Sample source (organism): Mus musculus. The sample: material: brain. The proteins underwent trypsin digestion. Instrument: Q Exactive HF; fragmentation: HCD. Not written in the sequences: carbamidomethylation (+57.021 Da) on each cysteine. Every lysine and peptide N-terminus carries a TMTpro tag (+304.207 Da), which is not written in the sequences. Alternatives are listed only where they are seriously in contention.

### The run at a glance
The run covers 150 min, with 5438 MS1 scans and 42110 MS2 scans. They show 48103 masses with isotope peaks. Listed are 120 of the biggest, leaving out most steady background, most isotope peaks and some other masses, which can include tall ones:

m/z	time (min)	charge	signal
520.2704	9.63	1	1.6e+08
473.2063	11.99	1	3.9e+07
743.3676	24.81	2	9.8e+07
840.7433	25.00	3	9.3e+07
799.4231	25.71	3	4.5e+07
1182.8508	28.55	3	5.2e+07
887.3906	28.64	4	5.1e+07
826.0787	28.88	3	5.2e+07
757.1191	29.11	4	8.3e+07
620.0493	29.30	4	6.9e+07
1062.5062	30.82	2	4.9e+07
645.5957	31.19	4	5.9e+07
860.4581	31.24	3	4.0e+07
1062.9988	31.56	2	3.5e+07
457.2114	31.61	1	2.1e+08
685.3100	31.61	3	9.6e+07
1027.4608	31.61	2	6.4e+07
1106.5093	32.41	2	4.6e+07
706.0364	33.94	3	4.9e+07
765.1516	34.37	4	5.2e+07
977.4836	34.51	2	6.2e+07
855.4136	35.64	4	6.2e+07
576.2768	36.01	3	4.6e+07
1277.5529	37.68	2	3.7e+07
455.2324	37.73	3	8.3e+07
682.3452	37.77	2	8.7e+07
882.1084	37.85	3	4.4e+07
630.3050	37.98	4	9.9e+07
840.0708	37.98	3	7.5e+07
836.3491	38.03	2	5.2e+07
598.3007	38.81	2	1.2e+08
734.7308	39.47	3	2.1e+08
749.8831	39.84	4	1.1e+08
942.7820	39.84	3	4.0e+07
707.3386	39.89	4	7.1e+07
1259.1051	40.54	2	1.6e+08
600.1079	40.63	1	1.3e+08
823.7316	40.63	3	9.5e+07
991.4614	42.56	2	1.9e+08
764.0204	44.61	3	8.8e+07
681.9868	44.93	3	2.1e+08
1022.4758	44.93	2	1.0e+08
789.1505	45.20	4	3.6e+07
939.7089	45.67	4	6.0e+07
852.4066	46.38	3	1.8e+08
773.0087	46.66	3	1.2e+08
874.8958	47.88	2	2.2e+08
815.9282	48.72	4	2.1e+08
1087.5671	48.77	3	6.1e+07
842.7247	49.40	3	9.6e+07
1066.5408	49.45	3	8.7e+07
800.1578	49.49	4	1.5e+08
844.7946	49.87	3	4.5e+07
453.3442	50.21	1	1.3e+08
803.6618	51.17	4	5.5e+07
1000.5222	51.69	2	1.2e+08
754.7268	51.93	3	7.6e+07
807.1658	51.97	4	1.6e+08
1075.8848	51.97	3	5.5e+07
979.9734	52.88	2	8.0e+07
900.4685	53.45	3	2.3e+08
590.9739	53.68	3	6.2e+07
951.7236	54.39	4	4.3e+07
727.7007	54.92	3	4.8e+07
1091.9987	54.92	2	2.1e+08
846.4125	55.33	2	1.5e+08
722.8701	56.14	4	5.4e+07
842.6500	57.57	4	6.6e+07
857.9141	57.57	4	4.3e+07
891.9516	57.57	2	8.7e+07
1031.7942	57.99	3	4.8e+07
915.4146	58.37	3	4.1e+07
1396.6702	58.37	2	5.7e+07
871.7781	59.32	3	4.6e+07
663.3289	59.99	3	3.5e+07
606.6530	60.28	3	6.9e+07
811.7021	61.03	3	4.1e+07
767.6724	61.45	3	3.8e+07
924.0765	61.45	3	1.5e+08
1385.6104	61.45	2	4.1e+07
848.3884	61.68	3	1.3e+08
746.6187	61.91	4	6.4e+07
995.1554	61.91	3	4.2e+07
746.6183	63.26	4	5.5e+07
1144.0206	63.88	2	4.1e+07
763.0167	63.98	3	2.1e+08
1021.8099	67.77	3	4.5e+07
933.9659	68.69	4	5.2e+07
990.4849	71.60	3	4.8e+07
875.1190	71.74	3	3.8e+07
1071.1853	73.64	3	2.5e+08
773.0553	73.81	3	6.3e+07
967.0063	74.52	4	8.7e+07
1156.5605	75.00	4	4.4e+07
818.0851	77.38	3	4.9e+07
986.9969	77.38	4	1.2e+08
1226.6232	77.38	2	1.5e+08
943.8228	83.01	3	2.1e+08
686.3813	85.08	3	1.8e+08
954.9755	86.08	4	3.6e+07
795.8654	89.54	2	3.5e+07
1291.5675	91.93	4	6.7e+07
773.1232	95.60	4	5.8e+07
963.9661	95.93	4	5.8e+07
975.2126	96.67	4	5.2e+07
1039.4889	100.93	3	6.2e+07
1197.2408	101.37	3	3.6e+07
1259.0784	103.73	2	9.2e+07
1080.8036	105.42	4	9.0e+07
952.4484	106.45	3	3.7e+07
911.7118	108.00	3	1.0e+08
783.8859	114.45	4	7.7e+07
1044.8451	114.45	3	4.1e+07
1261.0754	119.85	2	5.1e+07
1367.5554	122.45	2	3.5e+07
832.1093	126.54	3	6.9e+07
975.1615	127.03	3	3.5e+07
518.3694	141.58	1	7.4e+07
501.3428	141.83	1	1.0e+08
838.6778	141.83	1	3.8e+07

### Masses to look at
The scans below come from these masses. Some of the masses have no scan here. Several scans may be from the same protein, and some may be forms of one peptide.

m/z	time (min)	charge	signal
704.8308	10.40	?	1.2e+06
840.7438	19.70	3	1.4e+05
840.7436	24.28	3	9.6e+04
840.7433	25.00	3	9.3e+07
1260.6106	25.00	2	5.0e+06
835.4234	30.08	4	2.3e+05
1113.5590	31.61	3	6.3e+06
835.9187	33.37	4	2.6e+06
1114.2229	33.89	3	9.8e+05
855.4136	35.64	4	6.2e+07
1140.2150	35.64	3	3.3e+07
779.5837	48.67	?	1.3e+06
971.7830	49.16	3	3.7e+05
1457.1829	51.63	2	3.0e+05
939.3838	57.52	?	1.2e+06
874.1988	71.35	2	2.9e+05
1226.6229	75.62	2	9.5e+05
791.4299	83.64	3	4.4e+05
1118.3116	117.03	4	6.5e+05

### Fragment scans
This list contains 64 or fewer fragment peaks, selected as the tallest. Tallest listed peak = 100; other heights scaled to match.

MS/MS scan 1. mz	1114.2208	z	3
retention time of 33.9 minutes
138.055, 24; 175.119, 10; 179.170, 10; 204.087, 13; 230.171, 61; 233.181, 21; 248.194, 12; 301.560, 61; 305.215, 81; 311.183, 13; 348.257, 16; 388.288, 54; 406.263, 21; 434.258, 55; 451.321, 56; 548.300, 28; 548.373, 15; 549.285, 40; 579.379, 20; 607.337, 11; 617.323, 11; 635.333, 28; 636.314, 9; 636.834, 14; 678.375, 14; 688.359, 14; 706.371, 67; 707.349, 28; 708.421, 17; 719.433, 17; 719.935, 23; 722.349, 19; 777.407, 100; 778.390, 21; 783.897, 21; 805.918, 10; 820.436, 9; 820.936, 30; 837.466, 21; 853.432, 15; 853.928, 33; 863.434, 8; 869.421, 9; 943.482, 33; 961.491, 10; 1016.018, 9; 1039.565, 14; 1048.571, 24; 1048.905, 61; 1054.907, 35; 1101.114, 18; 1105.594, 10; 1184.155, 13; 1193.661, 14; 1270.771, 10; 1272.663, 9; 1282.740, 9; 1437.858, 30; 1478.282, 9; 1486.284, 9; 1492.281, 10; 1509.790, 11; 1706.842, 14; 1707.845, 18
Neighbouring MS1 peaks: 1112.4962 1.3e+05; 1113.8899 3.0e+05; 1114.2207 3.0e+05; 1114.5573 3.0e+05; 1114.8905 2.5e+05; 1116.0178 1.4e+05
Fragment matches: 451.321 -> y1 +K | 579.379 -> y2 +Q | 708.421 -> y3 +E | 837.466 -> y4 +E | 1437.858 -> y7 +PAK | 719.433 -> y7++ | 434.258 -> b1 +E | 548.300 -> b2 +N | 635.333 -> b3 +S | 706.371 -> b4 +A | 777.407 -> b5 +A | 820.436 -> y4-NH3 | 1101.114 -> y15-H3PO4++ | 617.323 -> b3-H2O | 688.359 -> b4-H2O | 943.482 -> b7-H3PO4 | 406.263 -> a1 | 607.337 -> a3 | 678.375 -> a4 | 311.183 -> PGR internal | 305.215 -> whole tag | 719.935 -> y7++ isotope
Peptide candidates:
* ENSAAPS(ph)PGRPQ(deam)S(ph)ASPAKEEQK picked at isotope +1, 0.75
* ENSAAPSPGRPQS(ph)AS(ph)PAKEEQK picked at isotope +2, 0.05
Source protein: Paralemmin-1 (Palm, Q9Z0P4), if the peptide is right

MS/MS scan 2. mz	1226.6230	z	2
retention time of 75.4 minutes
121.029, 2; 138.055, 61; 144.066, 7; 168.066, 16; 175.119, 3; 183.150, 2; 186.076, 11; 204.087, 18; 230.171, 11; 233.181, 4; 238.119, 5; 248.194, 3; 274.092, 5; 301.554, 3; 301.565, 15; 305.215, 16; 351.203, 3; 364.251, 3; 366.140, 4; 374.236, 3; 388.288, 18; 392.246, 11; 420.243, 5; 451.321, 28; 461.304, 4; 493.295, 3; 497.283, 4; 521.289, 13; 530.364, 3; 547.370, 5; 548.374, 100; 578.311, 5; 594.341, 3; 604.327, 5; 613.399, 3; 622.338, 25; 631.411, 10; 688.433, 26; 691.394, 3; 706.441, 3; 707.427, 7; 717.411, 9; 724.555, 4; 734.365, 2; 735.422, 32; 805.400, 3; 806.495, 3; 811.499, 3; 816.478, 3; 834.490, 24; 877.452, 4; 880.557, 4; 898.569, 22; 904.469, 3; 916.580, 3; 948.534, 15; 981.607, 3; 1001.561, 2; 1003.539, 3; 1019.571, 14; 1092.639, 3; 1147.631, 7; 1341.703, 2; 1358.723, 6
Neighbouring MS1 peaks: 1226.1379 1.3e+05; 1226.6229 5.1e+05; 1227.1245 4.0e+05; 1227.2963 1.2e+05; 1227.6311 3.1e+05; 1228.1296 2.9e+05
Fragment matches: 451.321 -> y1 +K | 548.374 -> y2 +P | 392.246 -> b1 +S | 521.289 -> b2 +E | 622.338 -> b3 +T | 735.422 -> b4 +L | 834.490 -> b5 +V | 948.534 -> b6 +N | 1019.571 -> b7 +A | 1147.631 -> b8 +Q | 530.364 -> y2-H2O | 631.411 -> y3-H3PO4 | 688.433 -> y4-H3PO4 | 898.569 -> y6-H3PO4 | 604.327 -> b3-H2O | 717.411 -> b4-H2O | 816.478 -> b5-H2O | 1001.561 -> b7-H2O | 1358.723 -> b10-H3PO4 | 364.251 -> a1 | 493.295 -> a2 | 594.341 -> a3 | 707.427 -> a4 | 806.495 -> a5 | 305.215 -> whole tag
Peptide candidates:
* SETLVNAQQT(ph)PLGT(ph)PK, 0.99
Source protein: Paralemmin-1 (Palm, Q9Z0P4)

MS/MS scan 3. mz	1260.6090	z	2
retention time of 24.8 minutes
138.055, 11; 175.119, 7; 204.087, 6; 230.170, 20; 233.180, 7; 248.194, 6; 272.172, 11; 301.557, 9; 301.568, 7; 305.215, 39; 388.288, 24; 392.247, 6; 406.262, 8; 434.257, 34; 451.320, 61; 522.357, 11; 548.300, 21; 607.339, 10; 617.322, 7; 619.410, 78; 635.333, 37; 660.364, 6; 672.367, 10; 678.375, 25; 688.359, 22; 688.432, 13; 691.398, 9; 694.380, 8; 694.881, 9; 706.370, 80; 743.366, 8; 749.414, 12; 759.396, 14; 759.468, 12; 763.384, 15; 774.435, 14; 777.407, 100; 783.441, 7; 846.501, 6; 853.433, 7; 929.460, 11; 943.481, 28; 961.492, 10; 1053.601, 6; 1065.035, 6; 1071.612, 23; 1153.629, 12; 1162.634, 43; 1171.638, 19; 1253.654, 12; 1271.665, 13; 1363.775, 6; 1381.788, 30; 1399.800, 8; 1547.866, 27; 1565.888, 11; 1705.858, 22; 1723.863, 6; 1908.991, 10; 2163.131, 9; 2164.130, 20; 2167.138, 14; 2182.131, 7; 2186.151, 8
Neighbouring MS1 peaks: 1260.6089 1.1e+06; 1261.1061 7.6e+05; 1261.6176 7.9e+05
Fragment matches: 451.320 -> y1 +K | 522.357 -> y2 +A | 619.410 -> y3 +P | 434.257 -> b1 +E | 548.300 -> b2 +N | 635.333 -> b3 +S | 706.370 -> b4 +A | 777.407 -> b5 +A | 688.432 -> y4-H3PO4 | 759.468 -> y5-H3PO4 | 846.501 -> y6-H3PO4 | 1071.612 -> y8-H3PO4 | 1381.788 -> y11-H3PO4 | 691.398 -> y11-H3PO4++ | 617.322 -> b3-H2O | 688.359 -> b4-H2O | 759.396 -> b5-H2O | 943.481 -> b7-H3PO4 | 1253.654 -> b10-H3PO4 | 406.262 -> a1 | 607.339 -> a3 | 678.375 -> a4 | 749.414 -> a5 | 305.215 -> whole tag
Peptide candidates:
* ENSAAPS(ph)PGRPQSAS(ph)PAK, 0.98
Source protein: Paralemmin-1 (Palm, Q9Z0P4)

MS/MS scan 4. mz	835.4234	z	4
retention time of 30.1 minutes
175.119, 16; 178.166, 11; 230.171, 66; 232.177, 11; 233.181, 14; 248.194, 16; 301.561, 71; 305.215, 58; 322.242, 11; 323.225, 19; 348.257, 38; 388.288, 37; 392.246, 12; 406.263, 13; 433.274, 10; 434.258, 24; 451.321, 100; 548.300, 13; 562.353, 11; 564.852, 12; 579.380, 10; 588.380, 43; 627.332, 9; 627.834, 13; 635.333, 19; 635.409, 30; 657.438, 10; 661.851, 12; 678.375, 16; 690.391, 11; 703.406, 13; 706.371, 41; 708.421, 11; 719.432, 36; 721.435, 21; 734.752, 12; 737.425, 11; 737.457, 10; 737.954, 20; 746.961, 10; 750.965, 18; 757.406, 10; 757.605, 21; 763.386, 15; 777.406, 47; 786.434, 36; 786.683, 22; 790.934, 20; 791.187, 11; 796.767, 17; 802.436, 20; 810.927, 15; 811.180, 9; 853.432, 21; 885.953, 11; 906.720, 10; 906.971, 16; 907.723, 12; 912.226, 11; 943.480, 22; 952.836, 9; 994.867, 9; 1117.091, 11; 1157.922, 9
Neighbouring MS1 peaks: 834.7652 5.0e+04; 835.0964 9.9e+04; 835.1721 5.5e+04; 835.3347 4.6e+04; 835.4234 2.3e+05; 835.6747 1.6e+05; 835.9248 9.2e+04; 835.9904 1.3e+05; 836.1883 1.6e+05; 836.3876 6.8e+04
Compared with scan 3, the neutral mass is about 818.46 Da heavier. The peaks in common include scan 3's b1, b2, b3, b4, b5 and y1.
Fragment matches: 451.321 -> y1 +K | 579.380 -> y2 +Q | 708.421 -> y3 +E | 719.432 -> y7++ | 434.258 -> b1 +E | 548.300 -> b2 +N | 635.333 -> b3 +S | 706.371 -> b4 +A | 777.406 -> b5 +A | 562.353 -> y2-NH3 | 943.480 -> b7-H3PO4 | 627.332 -> b10-H3PO4++ | 406.263 -> a1 | 678.375 -> a4 | 810.927 -> prec-H3PO4++++ | 305.215 -> whole tag | 627.834 -> b10-H3PO4++ isotope | 811.180 -> prec-H3PO4++++ isotope
Peptide candidates:
* ENSAAPS(ph)PGRPQSAS(ph)PAKEEQK, 0.75
* ENSAAPS(ph)PGRPQS(ph)ASPAKEEQK, 0.20
The fragments leave the site open.
Source protein: Paralemmin-1 (Palm, Q9Z0P4)

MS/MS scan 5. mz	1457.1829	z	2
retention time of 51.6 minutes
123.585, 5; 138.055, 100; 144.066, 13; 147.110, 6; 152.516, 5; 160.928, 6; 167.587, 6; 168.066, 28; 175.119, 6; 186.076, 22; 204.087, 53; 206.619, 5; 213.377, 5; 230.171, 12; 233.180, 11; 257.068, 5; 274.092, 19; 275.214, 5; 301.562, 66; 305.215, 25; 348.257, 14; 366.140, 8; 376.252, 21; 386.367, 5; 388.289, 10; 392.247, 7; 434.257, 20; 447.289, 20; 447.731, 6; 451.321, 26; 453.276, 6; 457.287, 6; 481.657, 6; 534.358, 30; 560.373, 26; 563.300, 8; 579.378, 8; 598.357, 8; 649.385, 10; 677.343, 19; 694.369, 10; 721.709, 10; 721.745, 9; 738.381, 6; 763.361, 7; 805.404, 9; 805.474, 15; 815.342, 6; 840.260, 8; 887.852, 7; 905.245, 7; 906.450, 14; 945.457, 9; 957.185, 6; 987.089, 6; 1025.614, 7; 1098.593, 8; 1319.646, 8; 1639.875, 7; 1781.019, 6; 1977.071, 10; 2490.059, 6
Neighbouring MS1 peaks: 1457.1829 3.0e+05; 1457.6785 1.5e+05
Fragment matches: 451.321 -> y1 +K | 598.357 -> y2 +M(ox) | 434.257 -> b1 +E | 563.300 -> b2 +E | 677.343 -> b3 +N | 805.404 -> b4 +Q | 906.450 -> b5 +T | 534.358 -> y2-CH4SO | 649.385 -> y3-CH4SO | 945.457 -> b6-H2O | 305.215 -> whole tag
Peptide candidates:
* EENQTGPTTT(ph)PSDTQDLDM(ox)K picked at isotope +1, 0.30
* EENQTGPTTTPSDT(ph)QDLDM(ox)K picked at isotope +1, 0.15
* EENQTGPTTTPS(ph)DTQDLDM(ox)K picked at isotope +1, 0.15
* EENQTGPTT(ph)TPSDTQDLDM(ox)K picked at isotope +1, 0.10
The fragments leave the site open.
Source protein: Paralemmin-1 (Palm, Q9Z0P4), if the peptide is right

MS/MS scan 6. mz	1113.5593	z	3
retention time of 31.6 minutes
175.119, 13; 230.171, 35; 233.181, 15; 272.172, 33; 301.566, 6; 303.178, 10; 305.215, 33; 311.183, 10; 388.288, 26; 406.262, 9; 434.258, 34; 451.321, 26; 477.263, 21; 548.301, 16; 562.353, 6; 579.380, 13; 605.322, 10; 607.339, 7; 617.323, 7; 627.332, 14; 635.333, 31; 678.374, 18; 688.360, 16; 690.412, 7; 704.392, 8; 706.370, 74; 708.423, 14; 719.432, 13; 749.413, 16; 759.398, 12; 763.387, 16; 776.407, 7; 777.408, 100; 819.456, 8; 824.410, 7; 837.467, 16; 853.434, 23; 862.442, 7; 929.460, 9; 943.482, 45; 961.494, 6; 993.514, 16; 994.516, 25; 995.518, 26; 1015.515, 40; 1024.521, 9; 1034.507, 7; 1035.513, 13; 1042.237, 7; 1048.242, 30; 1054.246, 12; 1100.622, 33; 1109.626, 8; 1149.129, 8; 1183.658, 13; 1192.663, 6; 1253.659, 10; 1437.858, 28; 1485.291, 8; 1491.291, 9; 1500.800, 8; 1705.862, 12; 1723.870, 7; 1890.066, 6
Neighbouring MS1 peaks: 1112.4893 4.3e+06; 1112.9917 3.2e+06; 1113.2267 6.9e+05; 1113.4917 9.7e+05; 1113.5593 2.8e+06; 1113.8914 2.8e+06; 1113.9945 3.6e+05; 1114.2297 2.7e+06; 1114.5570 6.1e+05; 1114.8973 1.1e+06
Compared with scan 3, the neutral mass is about 818.45 Da heavier. The peaks in common include scan 3's b1, b2, b3, b4, b5 and y1. Moved by the same mass: scan 3's y3 to 1437.858 (y7 here).
Fragment matches: 451.321 -> y1 +K | 579.380 -> y2 +Q | 708.423 -> y3 +E | 837.467 -> y4 +E | 1437.858 -> y7 +PAK | 719.432 -> y7++ | 994.516 -> y12++ | 434.258 -> b1 +E | 548.301 -> b2 +N | 635.333 -> b3 +S | 706.370 -> b4 +A | 777.408 -> b5 +A | 562.353 -> y2-NH3 | 690.412 -> y3-H2O | 819.456 -> y4-H2O | 1890.066 -> y12-H3PO4 | 1100.622 -> y15-H3PO4++ | 617.323 -> b3-H2O | 688.360 -> b4-H2O | 759.398 -> b5-H2O | 943.482 -> b7-H3PO4 | 1253.659 -> b10-H3PO4 | 627.332 -> b10-H3PO4++ | 406.262 -> a1 | 607.339 -> a3 | 678.374 -> a4 | 749.413 -> a5 | 311.183 -> PGR internal | 305.215 -> whole tag
Peptide candidates:
* ENSAAPS(ph)PGRPQSAS(ph)PAKEEQK, 0.80
* ENSAAPS(ph)PGRPQS(ph)ASPAKEEQK, 0.20
The fragments leave the site open.
Source protein: Paralemmin-1 (Palm, Q9Z0P4)

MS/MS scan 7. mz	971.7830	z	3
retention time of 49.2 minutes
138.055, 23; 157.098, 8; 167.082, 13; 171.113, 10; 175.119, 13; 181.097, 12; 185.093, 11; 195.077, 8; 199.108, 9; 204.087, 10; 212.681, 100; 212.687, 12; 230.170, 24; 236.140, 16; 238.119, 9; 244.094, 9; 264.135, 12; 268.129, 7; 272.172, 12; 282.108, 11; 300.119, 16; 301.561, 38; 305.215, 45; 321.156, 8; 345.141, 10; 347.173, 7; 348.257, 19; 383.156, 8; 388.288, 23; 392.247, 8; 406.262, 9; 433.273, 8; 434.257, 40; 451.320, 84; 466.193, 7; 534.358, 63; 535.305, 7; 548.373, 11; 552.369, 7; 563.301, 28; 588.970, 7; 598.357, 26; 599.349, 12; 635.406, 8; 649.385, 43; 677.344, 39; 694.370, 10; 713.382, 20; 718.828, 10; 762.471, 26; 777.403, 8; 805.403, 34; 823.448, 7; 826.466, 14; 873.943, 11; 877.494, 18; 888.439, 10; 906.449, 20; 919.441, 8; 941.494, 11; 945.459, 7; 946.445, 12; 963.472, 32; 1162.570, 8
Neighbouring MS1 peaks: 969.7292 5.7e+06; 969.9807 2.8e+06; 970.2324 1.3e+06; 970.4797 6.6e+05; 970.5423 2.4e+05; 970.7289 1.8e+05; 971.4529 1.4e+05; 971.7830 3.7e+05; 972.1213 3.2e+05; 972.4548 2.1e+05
Fragment matches: 451.320 -> y1 +K | 598.357 -> y2 +M(ox) | 713.382 -> y3 +D | 826.466 -> y4 +L | 941.494 -> y5 +D | 434.257 -> b1 +E | 563.301 -> b2 +E | 677.344 -> b3 +N | 805.403 -> b4 +Q | 906.449 -> b5 +T | 963.472 -> b6 +G | 534.358 -> y2-CH4SO | 649.385 -> y3-CH4SO | 762.471 -> y4-CH4SO | 877.494 -> y5-CH4SO | 888.439 -> b5-H2O | 945.459 -> b6-H2O | 946.445 -> b6-NH3 | 406.262 -> a1 | 535.305 -> a2 | 777.403 -> a4 | 282.108 -> PSD-H2O internal | 300.119 -> PSD internal | 345.141 -> DTQ internal | 305.215 -> whole tag
Peptide candidates:
* EENQTGPTTT(ph)PSDTQDLDM(ox)K picked at isotope +1, 0.50
* EENQTGPT(ph)TTPSDTQDLDM(ox)K picked at isotope +1, 0.10
* EENQTGPTT(ph)TPSDTQDLDM(ox)K picked at isotope +1, 0.10
* EENQTGPTTTPS(ph)DTQDLDM(ox)K picked at isotope +1, 0.10
The fragments leave the site open.
Source protein: Paralemmin-1 (Palm, Q9Z0P4)

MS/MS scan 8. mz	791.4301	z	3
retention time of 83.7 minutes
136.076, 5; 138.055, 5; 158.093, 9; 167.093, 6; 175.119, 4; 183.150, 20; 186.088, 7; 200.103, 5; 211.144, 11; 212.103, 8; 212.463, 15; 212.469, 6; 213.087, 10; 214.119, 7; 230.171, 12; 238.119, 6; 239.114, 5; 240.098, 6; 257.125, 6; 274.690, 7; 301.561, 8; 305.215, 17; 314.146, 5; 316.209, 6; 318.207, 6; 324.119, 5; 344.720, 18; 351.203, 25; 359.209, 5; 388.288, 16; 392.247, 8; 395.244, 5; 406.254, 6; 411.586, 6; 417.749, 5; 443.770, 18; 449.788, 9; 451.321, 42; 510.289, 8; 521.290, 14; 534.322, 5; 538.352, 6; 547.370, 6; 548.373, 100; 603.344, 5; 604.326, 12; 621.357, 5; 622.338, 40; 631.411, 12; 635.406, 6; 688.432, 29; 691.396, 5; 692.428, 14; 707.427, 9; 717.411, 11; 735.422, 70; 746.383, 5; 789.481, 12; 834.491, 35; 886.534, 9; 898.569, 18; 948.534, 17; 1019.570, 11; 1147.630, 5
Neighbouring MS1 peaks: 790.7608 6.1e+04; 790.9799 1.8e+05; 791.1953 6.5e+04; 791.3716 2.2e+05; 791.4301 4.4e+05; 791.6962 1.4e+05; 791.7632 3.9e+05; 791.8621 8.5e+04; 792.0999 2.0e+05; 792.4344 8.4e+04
Compared with scan 2, the neutral mass is about 79.96 Da lighter. Recurring here: scan 2's b3, b4, b5, b6, b7, b8, y1 and y2.
Fragment matches: 451.321 -> y1 +K | 548.373 -> y2 +P | 274.690 -> y2++ | 392.247 -> b1 +S | 521.290 -> b2 +E | 622.338 -> b3 +T | 735.422 -> b4 +L | 834.491 -> b5 +V | 948.534 -> b6 +N | 1019.570 -> b7 +A | 1147.630 -> b8 +Q | 631.411 -> y3-H3PO4 | 316.209 -> y3-H3PO4++ | 688.432 -> y4-H3PO4 | 344.720 -> y4-H3PO4++ | 898.569 -> y6-H3PO4 | 449.788 -> y6-H3PO4++ | 604.326 -> b3-H2O | 717.411 -> b4-H2O | 707.427 -> a4 | 158.093 -> NA-CO internal | 183.150 -> PL-CO internal | 186.088 -> NA internal | 200.103 -> AQ internal | 211.144 -> PL internal | 214.119 -> VN internal | 257.125 -> QQ internal | 314.146 -> NAQ internal | 305.215 -> whole tag
Peptide candidates:
* SETLVNAQQTPLGT(ph)PK, 0.99
Source protein: Paralemmin-1 (Palm, Q9Z0P4)

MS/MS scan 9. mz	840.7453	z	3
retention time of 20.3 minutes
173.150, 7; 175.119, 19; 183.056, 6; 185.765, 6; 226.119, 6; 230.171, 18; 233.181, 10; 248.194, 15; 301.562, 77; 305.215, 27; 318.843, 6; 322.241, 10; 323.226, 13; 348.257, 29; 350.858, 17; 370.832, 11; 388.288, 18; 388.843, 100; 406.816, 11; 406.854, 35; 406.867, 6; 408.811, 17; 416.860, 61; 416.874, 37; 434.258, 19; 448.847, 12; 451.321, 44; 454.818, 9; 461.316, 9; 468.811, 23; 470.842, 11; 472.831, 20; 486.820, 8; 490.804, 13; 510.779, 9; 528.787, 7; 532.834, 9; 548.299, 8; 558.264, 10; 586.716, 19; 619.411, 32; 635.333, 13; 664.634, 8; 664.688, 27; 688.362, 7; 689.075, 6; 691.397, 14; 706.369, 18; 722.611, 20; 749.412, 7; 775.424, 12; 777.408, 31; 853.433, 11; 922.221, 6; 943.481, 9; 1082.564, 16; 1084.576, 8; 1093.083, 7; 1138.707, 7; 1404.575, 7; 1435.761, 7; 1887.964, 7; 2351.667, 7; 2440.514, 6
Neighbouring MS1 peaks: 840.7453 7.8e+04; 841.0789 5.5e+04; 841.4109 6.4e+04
The same neutral mass as scan 3, at another charge, but 4 min earlier. The peaks in common include scan 3's b1, b2, b3, b4, b5, y1 and y3.
Fragment matches: 451.321 -> y1 +K | 619.411 -> y3 +PA | 434.258 -> b1 +E | 548.299 -> b2 +N | 635.333 -> b3 +S | 706.369 -> b4 +A | 777.408 -> b5 +A | 691.397 -> y11-H3PO4++ | 688.362 -> b4-H2O | 943.481 -> b7-H3PO4 | 749.412 -> a5 | 305.215 -> whole tag
Peptide candidates:
* ENSAAPS(ph)PGRPQSAS(ph)PAK, 0.65
* ENSAAPS(ph)PGRPQS(ph)ASPAK, 0.20
The fragments leave the site open.
Source protein: Paralemmin-1 (Palm, Q9Z0P4)

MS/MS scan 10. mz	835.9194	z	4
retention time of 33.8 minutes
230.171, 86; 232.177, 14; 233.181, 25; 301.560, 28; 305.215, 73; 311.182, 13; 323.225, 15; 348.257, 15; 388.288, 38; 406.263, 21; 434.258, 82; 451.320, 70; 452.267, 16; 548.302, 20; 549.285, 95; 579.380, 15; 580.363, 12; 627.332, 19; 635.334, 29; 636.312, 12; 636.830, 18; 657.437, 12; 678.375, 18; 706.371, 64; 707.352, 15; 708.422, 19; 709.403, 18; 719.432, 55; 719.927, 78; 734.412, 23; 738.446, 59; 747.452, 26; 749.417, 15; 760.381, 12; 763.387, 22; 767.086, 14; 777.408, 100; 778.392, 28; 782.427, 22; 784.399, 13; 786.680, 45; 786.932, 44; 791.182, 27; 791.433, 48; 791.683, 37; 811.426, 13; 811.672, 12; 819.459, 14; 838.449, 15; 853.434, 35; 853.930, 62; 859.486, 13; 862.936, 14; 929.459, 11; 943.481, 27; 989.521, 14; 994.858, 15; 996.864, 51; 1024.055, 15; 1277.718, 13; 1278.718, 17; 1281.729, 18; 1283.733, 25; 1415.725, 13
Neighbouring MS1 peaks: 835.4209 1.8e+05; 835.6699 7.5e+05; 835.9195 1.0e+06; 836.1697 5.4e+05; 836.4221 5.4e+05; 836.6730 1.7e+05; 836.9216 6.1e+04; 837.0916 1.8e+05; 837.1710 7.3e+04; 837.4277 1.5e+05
Fragment matches: 451.320 -> y1 +K | 579.380 -> y2 +Q | 708.422 -> y3 +E | 719.432 -> y7++ | 838.449 -> y9++ +AS(ph) | 434.258 -> b1 +E | 548.302 -> b2 +N | 635.334 -> b3 +S | 706.371 -> b4 +A | 777.408 -> b5 +A | 819.459 -> y4-H2O | 760.381 -> b5-NH3 | 943.481 -> b7-H3PO4 | 627.332 -> b10-H3PO4++ | 406.263 -> a1 | 678.375 -> a4 | 749.417 -> a5 | 311.182 -> PGR internal | 859.486 -> PAKEE internal | 305.215 -> whole tag
Peptide candidates:
* ENSAAPS(ph)PGRPQSAS(ph)PAKEEQK picked at isotope +2, 0.40
* ENSAAPS(ph)PGRPQSAS(ph)PAKEEQ(deam)K picked at isotope +1, 0.30
* ENSAAPS(ph)PGRPQ(deam)SAS(ph)PAKEEQK picked at isotope +1, 0.20
* ENSAAPS(ph)PGRPQS(ph)ASPAKEEQK picked at isotope +2, 0.05
Source protein: Paralemmin-1 (Palm, Q9Z0P4)

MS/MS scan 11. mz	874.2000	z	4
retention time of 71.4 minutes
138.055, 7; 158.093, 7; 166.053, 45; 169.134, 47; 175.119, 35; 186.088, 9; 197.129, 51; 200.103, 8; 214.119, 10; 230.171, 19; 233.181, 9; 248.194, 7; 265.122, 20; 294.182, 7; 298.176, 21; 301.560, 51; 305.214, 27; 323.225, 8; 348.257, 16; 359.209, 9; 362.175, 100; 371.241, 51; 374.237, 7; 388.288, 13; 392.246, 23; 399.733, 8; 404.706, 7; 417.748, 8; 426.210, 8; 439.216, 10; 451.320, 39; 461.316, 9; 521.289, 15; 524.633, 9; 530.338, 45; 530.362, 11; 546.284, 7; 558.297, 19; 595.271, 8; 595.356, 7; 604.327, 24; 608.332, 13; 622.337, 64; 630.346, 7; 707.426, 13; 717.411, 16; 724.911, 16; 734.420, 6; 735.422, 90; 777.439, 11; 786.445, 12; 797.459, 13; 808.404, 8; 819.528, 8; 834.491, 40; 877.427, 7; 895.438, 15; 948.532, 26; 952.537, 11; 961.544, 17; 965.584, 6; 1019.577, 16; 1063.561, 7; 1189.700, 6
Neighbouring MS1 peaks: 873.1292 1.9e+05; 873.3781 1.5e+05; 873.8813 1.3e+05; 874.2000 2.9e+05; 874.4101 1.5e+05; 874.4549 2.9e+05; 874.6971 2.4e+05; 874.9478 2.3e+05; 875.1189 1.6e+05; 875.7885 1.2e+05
Fragment matches: 175.119 -> y1 +R | 371.241 -> y3 +PV | 392.246 -> b1 +S | 521.289 -> b2 +E | 622.337 -> b3 +T | 735.422 -> b4 +L | 834.491 -> b5 +V | 948.532 -> b6 +N | 1019.577 -> b7 +A | 158.093 -> y1-NH3 | 399.733 -> y7-H3PO4++ | 604.327 -> b3-H2O | 717.411 -> b4-H2O | 707.426 -> a4 | 305.214 -> whole tag
Peptide candidates:
* SETLVNAQQT(ph)PLGTPKENRTST(ph)PVR picked at isotope +1, 0.25
* SETLVNAQQTPLGT(ph)PKENRTST(ph)PVR picked at isotope +1, 0.20
* SETLVNAQQT(ph)PLGT(ph)PKENRTSTPVR picked at isotope +1, 0.10
* SETLVNAQQT(ph)PLGTPKENRT(ph)STPVR picked at isotope +1, 0.05
The fragments leave the site open.
Source protein: Paralemmin-1 (Palm, Q9Z0P4), if the peptide is right

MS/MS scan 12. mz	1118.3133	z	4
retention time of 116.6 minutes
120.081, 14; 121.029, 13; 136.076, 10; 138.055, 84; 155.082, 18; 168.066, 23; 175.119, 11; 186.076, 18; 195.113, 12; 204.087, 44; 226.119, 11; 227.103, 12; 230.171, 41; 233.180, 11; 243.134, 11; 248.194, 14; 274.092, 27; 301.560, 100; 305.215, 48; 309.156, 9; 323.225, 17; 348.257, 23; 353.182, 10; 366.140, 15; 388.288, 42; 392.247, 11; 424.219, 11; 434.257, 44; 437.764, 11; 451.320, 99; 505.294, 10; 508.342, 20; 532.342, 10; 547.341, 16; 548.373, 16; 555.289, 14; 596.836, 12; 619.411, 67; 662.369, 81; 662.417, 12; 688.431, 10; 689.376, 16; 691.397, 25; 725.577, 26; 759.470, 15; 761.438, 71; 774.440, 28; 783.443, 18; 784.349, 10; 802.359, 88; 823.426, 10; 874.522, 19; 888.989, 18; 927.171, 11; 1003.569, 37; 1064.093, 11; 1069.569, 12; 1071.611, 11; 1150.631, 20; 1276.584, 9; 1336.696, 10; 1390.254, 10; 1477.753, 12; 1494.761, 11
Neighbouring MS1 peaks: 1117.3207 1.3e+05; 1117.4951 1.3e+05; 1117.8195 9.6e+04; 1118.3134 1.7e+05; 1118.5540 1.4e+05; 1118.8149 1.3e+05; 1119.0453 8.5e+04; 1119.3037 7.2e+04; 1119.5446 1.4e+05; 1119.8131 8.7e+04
Fragment matches: 451.320 -> y1 +K | 619.411 -> y3 +PA | 434.257 -> b1 +E | 547.341 -> b2 +I | 662.369 -> b3 +D | 761.438 -> b4 +V | 874.522 -> b5 +L | 1003.569 -> b6 +E | 1150.631 -> b7 +F | 1336.696 -> b9 +GE | 1494.761 -> b11 +SA | 688.431 -> y4-H3PO4 | 759.470 -> y5-H3PO4 | 1071.611 -> y8-H3PO4 | 691.397 -> y11-H3PO4++ | 823.426 -> y13-H3PO4++ | 662.417 -> AASK internal | 120.081 -> Imm-F | 305.215 -> whole tag
Peptide candidates:
* EIDVLEFGESAPAASKENSAAPS(ph)PGRPQSAS(ph)PAK picked at isotope +2, 0.45
* EIDVLEFGESAPAASKENS(ph)AAPSPGRPQSAS(ph)PAK picked at isotope +2, 0.20
* EIDVLEFGESAPAAS(ph)KENSAAPSPGRPQSAS(ph)PAK picked at isotope +2, 0.20
The fragments leave the site open.
Source protein: Paralemmin-1 (Palm, Q9Z0P4)

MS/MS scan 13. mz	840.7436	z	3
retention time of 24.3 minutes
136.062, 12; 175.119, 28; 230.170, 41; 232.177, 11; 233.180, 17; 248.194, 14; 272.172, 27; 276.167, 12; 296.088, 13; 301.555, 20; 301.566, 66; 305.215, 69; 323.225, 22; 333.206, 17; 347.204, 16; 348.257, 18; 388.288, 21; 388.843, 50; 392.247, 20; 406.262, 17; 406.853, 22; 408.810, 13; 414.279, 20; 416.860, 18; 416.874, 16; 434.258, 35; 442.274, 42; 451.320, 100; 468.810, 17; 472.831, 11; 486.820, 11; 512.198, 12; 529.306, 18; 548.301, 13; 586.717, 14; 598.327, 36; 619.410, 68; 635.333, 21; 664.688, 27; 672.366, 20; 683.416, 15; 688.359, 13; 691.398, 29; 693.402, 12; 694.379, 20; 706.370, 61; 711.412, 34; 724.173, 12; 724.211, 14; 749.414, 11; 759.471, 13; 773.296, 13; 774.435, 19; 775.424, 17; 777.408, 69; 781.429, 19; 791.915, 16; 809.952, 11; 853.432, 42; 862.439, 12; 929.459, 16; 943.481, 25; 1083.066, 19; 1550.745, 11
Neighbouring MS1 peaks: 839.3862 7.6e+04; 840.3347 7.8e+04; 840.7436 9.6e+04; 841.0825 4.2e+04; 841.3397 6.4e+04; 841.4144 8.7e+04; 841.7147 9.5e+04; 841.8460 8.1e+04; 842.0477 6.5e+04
Same neutral mass as scan 3, in a different charge state and at about the same time. Shared peaks include that scan's b1, b2, b3, b4, b5, y1 and y3.
Fragment matches: 451.320 -> y1 +K | 619.410 -> y3 +PA | 434.258 -> b1 +E | 548.301 -> b2 +N | 635.333 -> b3 +S | 706.370 -> b4 +A | 777.408 -> b5 +A | 759.471 -> y5-H3PO4 | 691.398 -> y11-H3PO4++ | 688.359 -> b4-H2O | 943.481 -> b7-H3PO4 | 406.262 -> a1 | 749.414 -> a5 | 305.215 -> whole tag
Peptide candidates:
* ENSAAPS(ph)PGRPQSAS(ph)PAK, 0.95
Source protein: Paralemmin-1 (Palm, Q9Z0P4)

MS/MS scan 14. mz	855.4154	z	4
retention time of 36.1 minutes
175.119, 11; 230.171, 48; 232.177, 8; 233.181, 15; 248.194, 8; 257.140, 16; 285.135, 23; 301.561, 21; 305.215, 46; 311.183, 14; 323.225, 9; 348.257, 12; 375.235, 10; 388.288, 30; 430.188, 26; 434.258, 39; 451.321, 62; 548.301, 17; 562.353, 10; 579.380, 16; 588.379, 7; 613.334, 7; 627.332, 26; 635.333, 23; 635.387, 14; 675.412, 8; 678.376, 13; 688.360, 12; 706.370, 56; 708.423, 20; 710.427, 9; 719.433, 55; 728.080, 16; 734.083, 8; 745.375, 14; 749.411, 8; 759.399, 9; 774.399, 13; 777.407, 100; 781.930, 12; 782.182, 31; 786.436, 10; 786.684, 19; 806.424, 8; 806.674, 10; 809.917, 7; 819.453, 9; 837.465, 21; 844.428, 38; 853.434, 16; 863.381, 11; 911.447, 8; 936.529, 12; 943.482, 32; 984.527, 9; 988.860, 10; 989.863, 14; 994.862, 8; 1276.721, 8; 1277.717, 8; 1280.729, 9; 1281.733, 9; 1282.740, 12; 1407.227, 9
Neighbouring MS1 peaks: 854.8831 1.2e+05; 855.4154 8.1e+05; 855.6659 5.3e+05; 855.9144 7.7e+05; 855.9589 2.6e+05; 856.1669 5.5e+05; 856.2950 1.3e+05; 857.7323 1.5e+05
Relative to scan 13, this peptide measures about 898.42 Da heavier. Recurring here: that scan's b1, b2, b3, b4, b5 and y1.
Fragment matches: 451.321 -> y1 +K | 579.380 -> y2 +Q | 708.423 -> y3 +E | 837.465 -> y4 +E | 635.387 -> y5++ +K | 719.433 -> y7++ +PA | 434.258 -> b1 +E | 548.301 -> b2 +N | 635.333 -> b3 +S | 706.370 -> b4 +A | 777.407 -> b5 +A | 562.353 -> y2-NH3 | 819.453 -> y4-H2O | 710.427 -> y7-H2O++ | 688.360 -> b4-H2O | 759.399 -> b5-H2O | 943.482 -> b7-H3PO4 | 627.332 -> b10-H3PO4++ | 678.376 -> a4 | 749.411 -> a5 | 311.183 -> PGR internal | 305.215 -> whole tag
Peptide candidates:
* ENSAAPS(ph)PGRPQS(ph)AS(ph)PAKEEQK, 0.95
Source protein: Paralemmin-1 (Palm, Q9Z0P4)

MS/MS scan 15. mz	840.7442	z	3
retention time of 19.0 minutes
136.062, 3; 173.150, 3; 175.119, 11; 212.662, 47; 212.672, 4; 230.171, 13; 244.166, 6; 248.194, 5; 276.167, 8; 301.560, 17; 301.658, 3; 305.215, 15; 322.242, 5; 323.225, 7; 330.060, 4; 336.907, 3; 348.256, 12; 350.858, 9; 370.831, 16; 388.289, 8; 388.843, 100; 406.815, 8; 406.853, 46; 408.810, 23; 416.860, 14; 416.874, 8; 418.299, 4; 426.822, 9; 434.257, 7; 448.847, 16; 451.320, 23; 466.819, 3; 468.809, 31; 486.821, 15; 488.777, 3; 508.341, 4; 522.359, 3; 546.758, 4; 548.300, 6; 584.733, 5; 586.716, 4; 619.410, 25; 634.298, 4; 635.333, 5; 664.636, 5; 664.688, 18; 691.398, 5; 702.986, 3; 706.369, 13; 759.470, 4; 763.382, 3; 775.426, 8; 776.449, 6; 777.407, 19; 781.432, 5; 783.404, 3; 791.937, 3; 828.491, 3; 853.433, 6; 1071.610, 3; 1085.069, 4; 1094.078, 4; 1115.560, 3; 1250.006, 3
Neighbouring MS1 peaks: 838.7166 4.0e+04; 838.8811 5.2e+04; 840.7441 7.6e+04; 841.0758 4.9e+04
Same precursor as scan 13, but 5 min earlier. Shared peaks include that scan's b1, b2, b3, b4, b5, y1 and y3.
Fragment matches: 451.320 -> y1 +K | 522.359 -> y2 +A | 619.410 -> y3 +P | 434.257 -> b1 +E | 548.300 -> b2 +N | 635.333 -> b3 +S | 706.369 -> b4 +A | 777.407 -> b5 +A | 759.470 -> y5-H3PO4 | 1071.610 -> y8-H3PO4 | 691.398 -> y11-H3PO4++ | 783.404 -> b13-H3PO4++ | 305.215 -> whole tag
Peptide candidates:
* ENSAAPS(ph)PGRPQSAS(ph)PAK, 0.95
Source protein: Paralemmin-1 (Palm, Q9Z0P4)

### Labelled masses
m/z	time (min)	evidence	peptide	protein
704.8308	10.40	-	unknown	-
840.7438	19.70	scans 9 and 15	ENSAAPS(ph)PGRPQSAS(ph)PAK	Palm
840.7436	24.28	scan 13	ENSAAPS(ph)PGRPQSAS(ph)PAK	Palm
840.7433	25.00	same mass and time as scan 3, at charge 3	ENSAAPS(ph)PGRPQSAS(ph)PAK	Palm
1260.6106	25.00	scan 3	ENSAAPS(ph)PGRPQSAS(ph)PAK	Palm
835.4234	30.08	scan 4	ENSAAPS(ph)PGRPQSAS(ph)PAKEEQK (site uncertain)	Palm
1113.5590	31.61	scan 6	ENSAAPS(ph)PGRPQSAS(ph)PAKEEQK (site uncertain)	Palm
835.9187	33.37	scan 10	ENSAAPS(ph)PGRPQSAS(ph)PAKEEQK picked at isotope +2 (modification uncertain)	Palm
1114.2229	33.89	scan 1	ENSAAPS(ph)PGRPQ(deam)S(ph)ASPAKEEQK picked at isotope +1 (uncertain)	Palm, if the peptide is right
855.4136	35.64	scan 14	ENSAAPS(ph)PGRPQS(ph)AS(ph)PAKEEQK	Palm
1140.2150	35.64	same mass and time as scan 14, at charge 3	ENSAAPS(ph)PGRPQS(ph)AS(ph)PAKEEQK	Palm
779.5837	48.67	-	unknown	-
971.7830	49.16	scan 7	EENQTGPTTT(ph)PSDTQDLDM(ox)K picked at isotope +1 (site uncertain)	Palm
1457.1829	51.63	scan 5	EENQTGPTTT(ph)PSDTQDLDM(ox)K picked at isotope +1 (only a guess)	Palm, if the peptide is right
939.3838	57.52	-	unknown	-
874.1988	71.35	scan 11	SETLVNAQQT(ph)PLGTPKENRTST(ph)PVR picked at isotope +1 (only a guess)	Palm, if the peptide is right
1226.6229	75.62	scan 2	SETLVNAQQT(ph)PLGT(ph)PK	Palm
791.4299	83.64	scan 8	SETLVNAQQTPLGT(ph)PK	Palm
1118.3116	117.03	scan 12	EIDVLEFGESAPAASKENSAAPS(ph)PGRPQSAS(ph)PAK picked at isotope +2 (site uncertain)	Palm

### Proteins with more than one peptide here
- Scans 2, 3, 4, 6, 7, 8, 9, 10, 12, 13, 14 and 15: 5 peptides of Paralemmin-1 (Palm, Q9Z0P4). These scans cover residues 94-147 and 354-373 of its 383 residues. Scans 1, 5 and 11 may belong here too.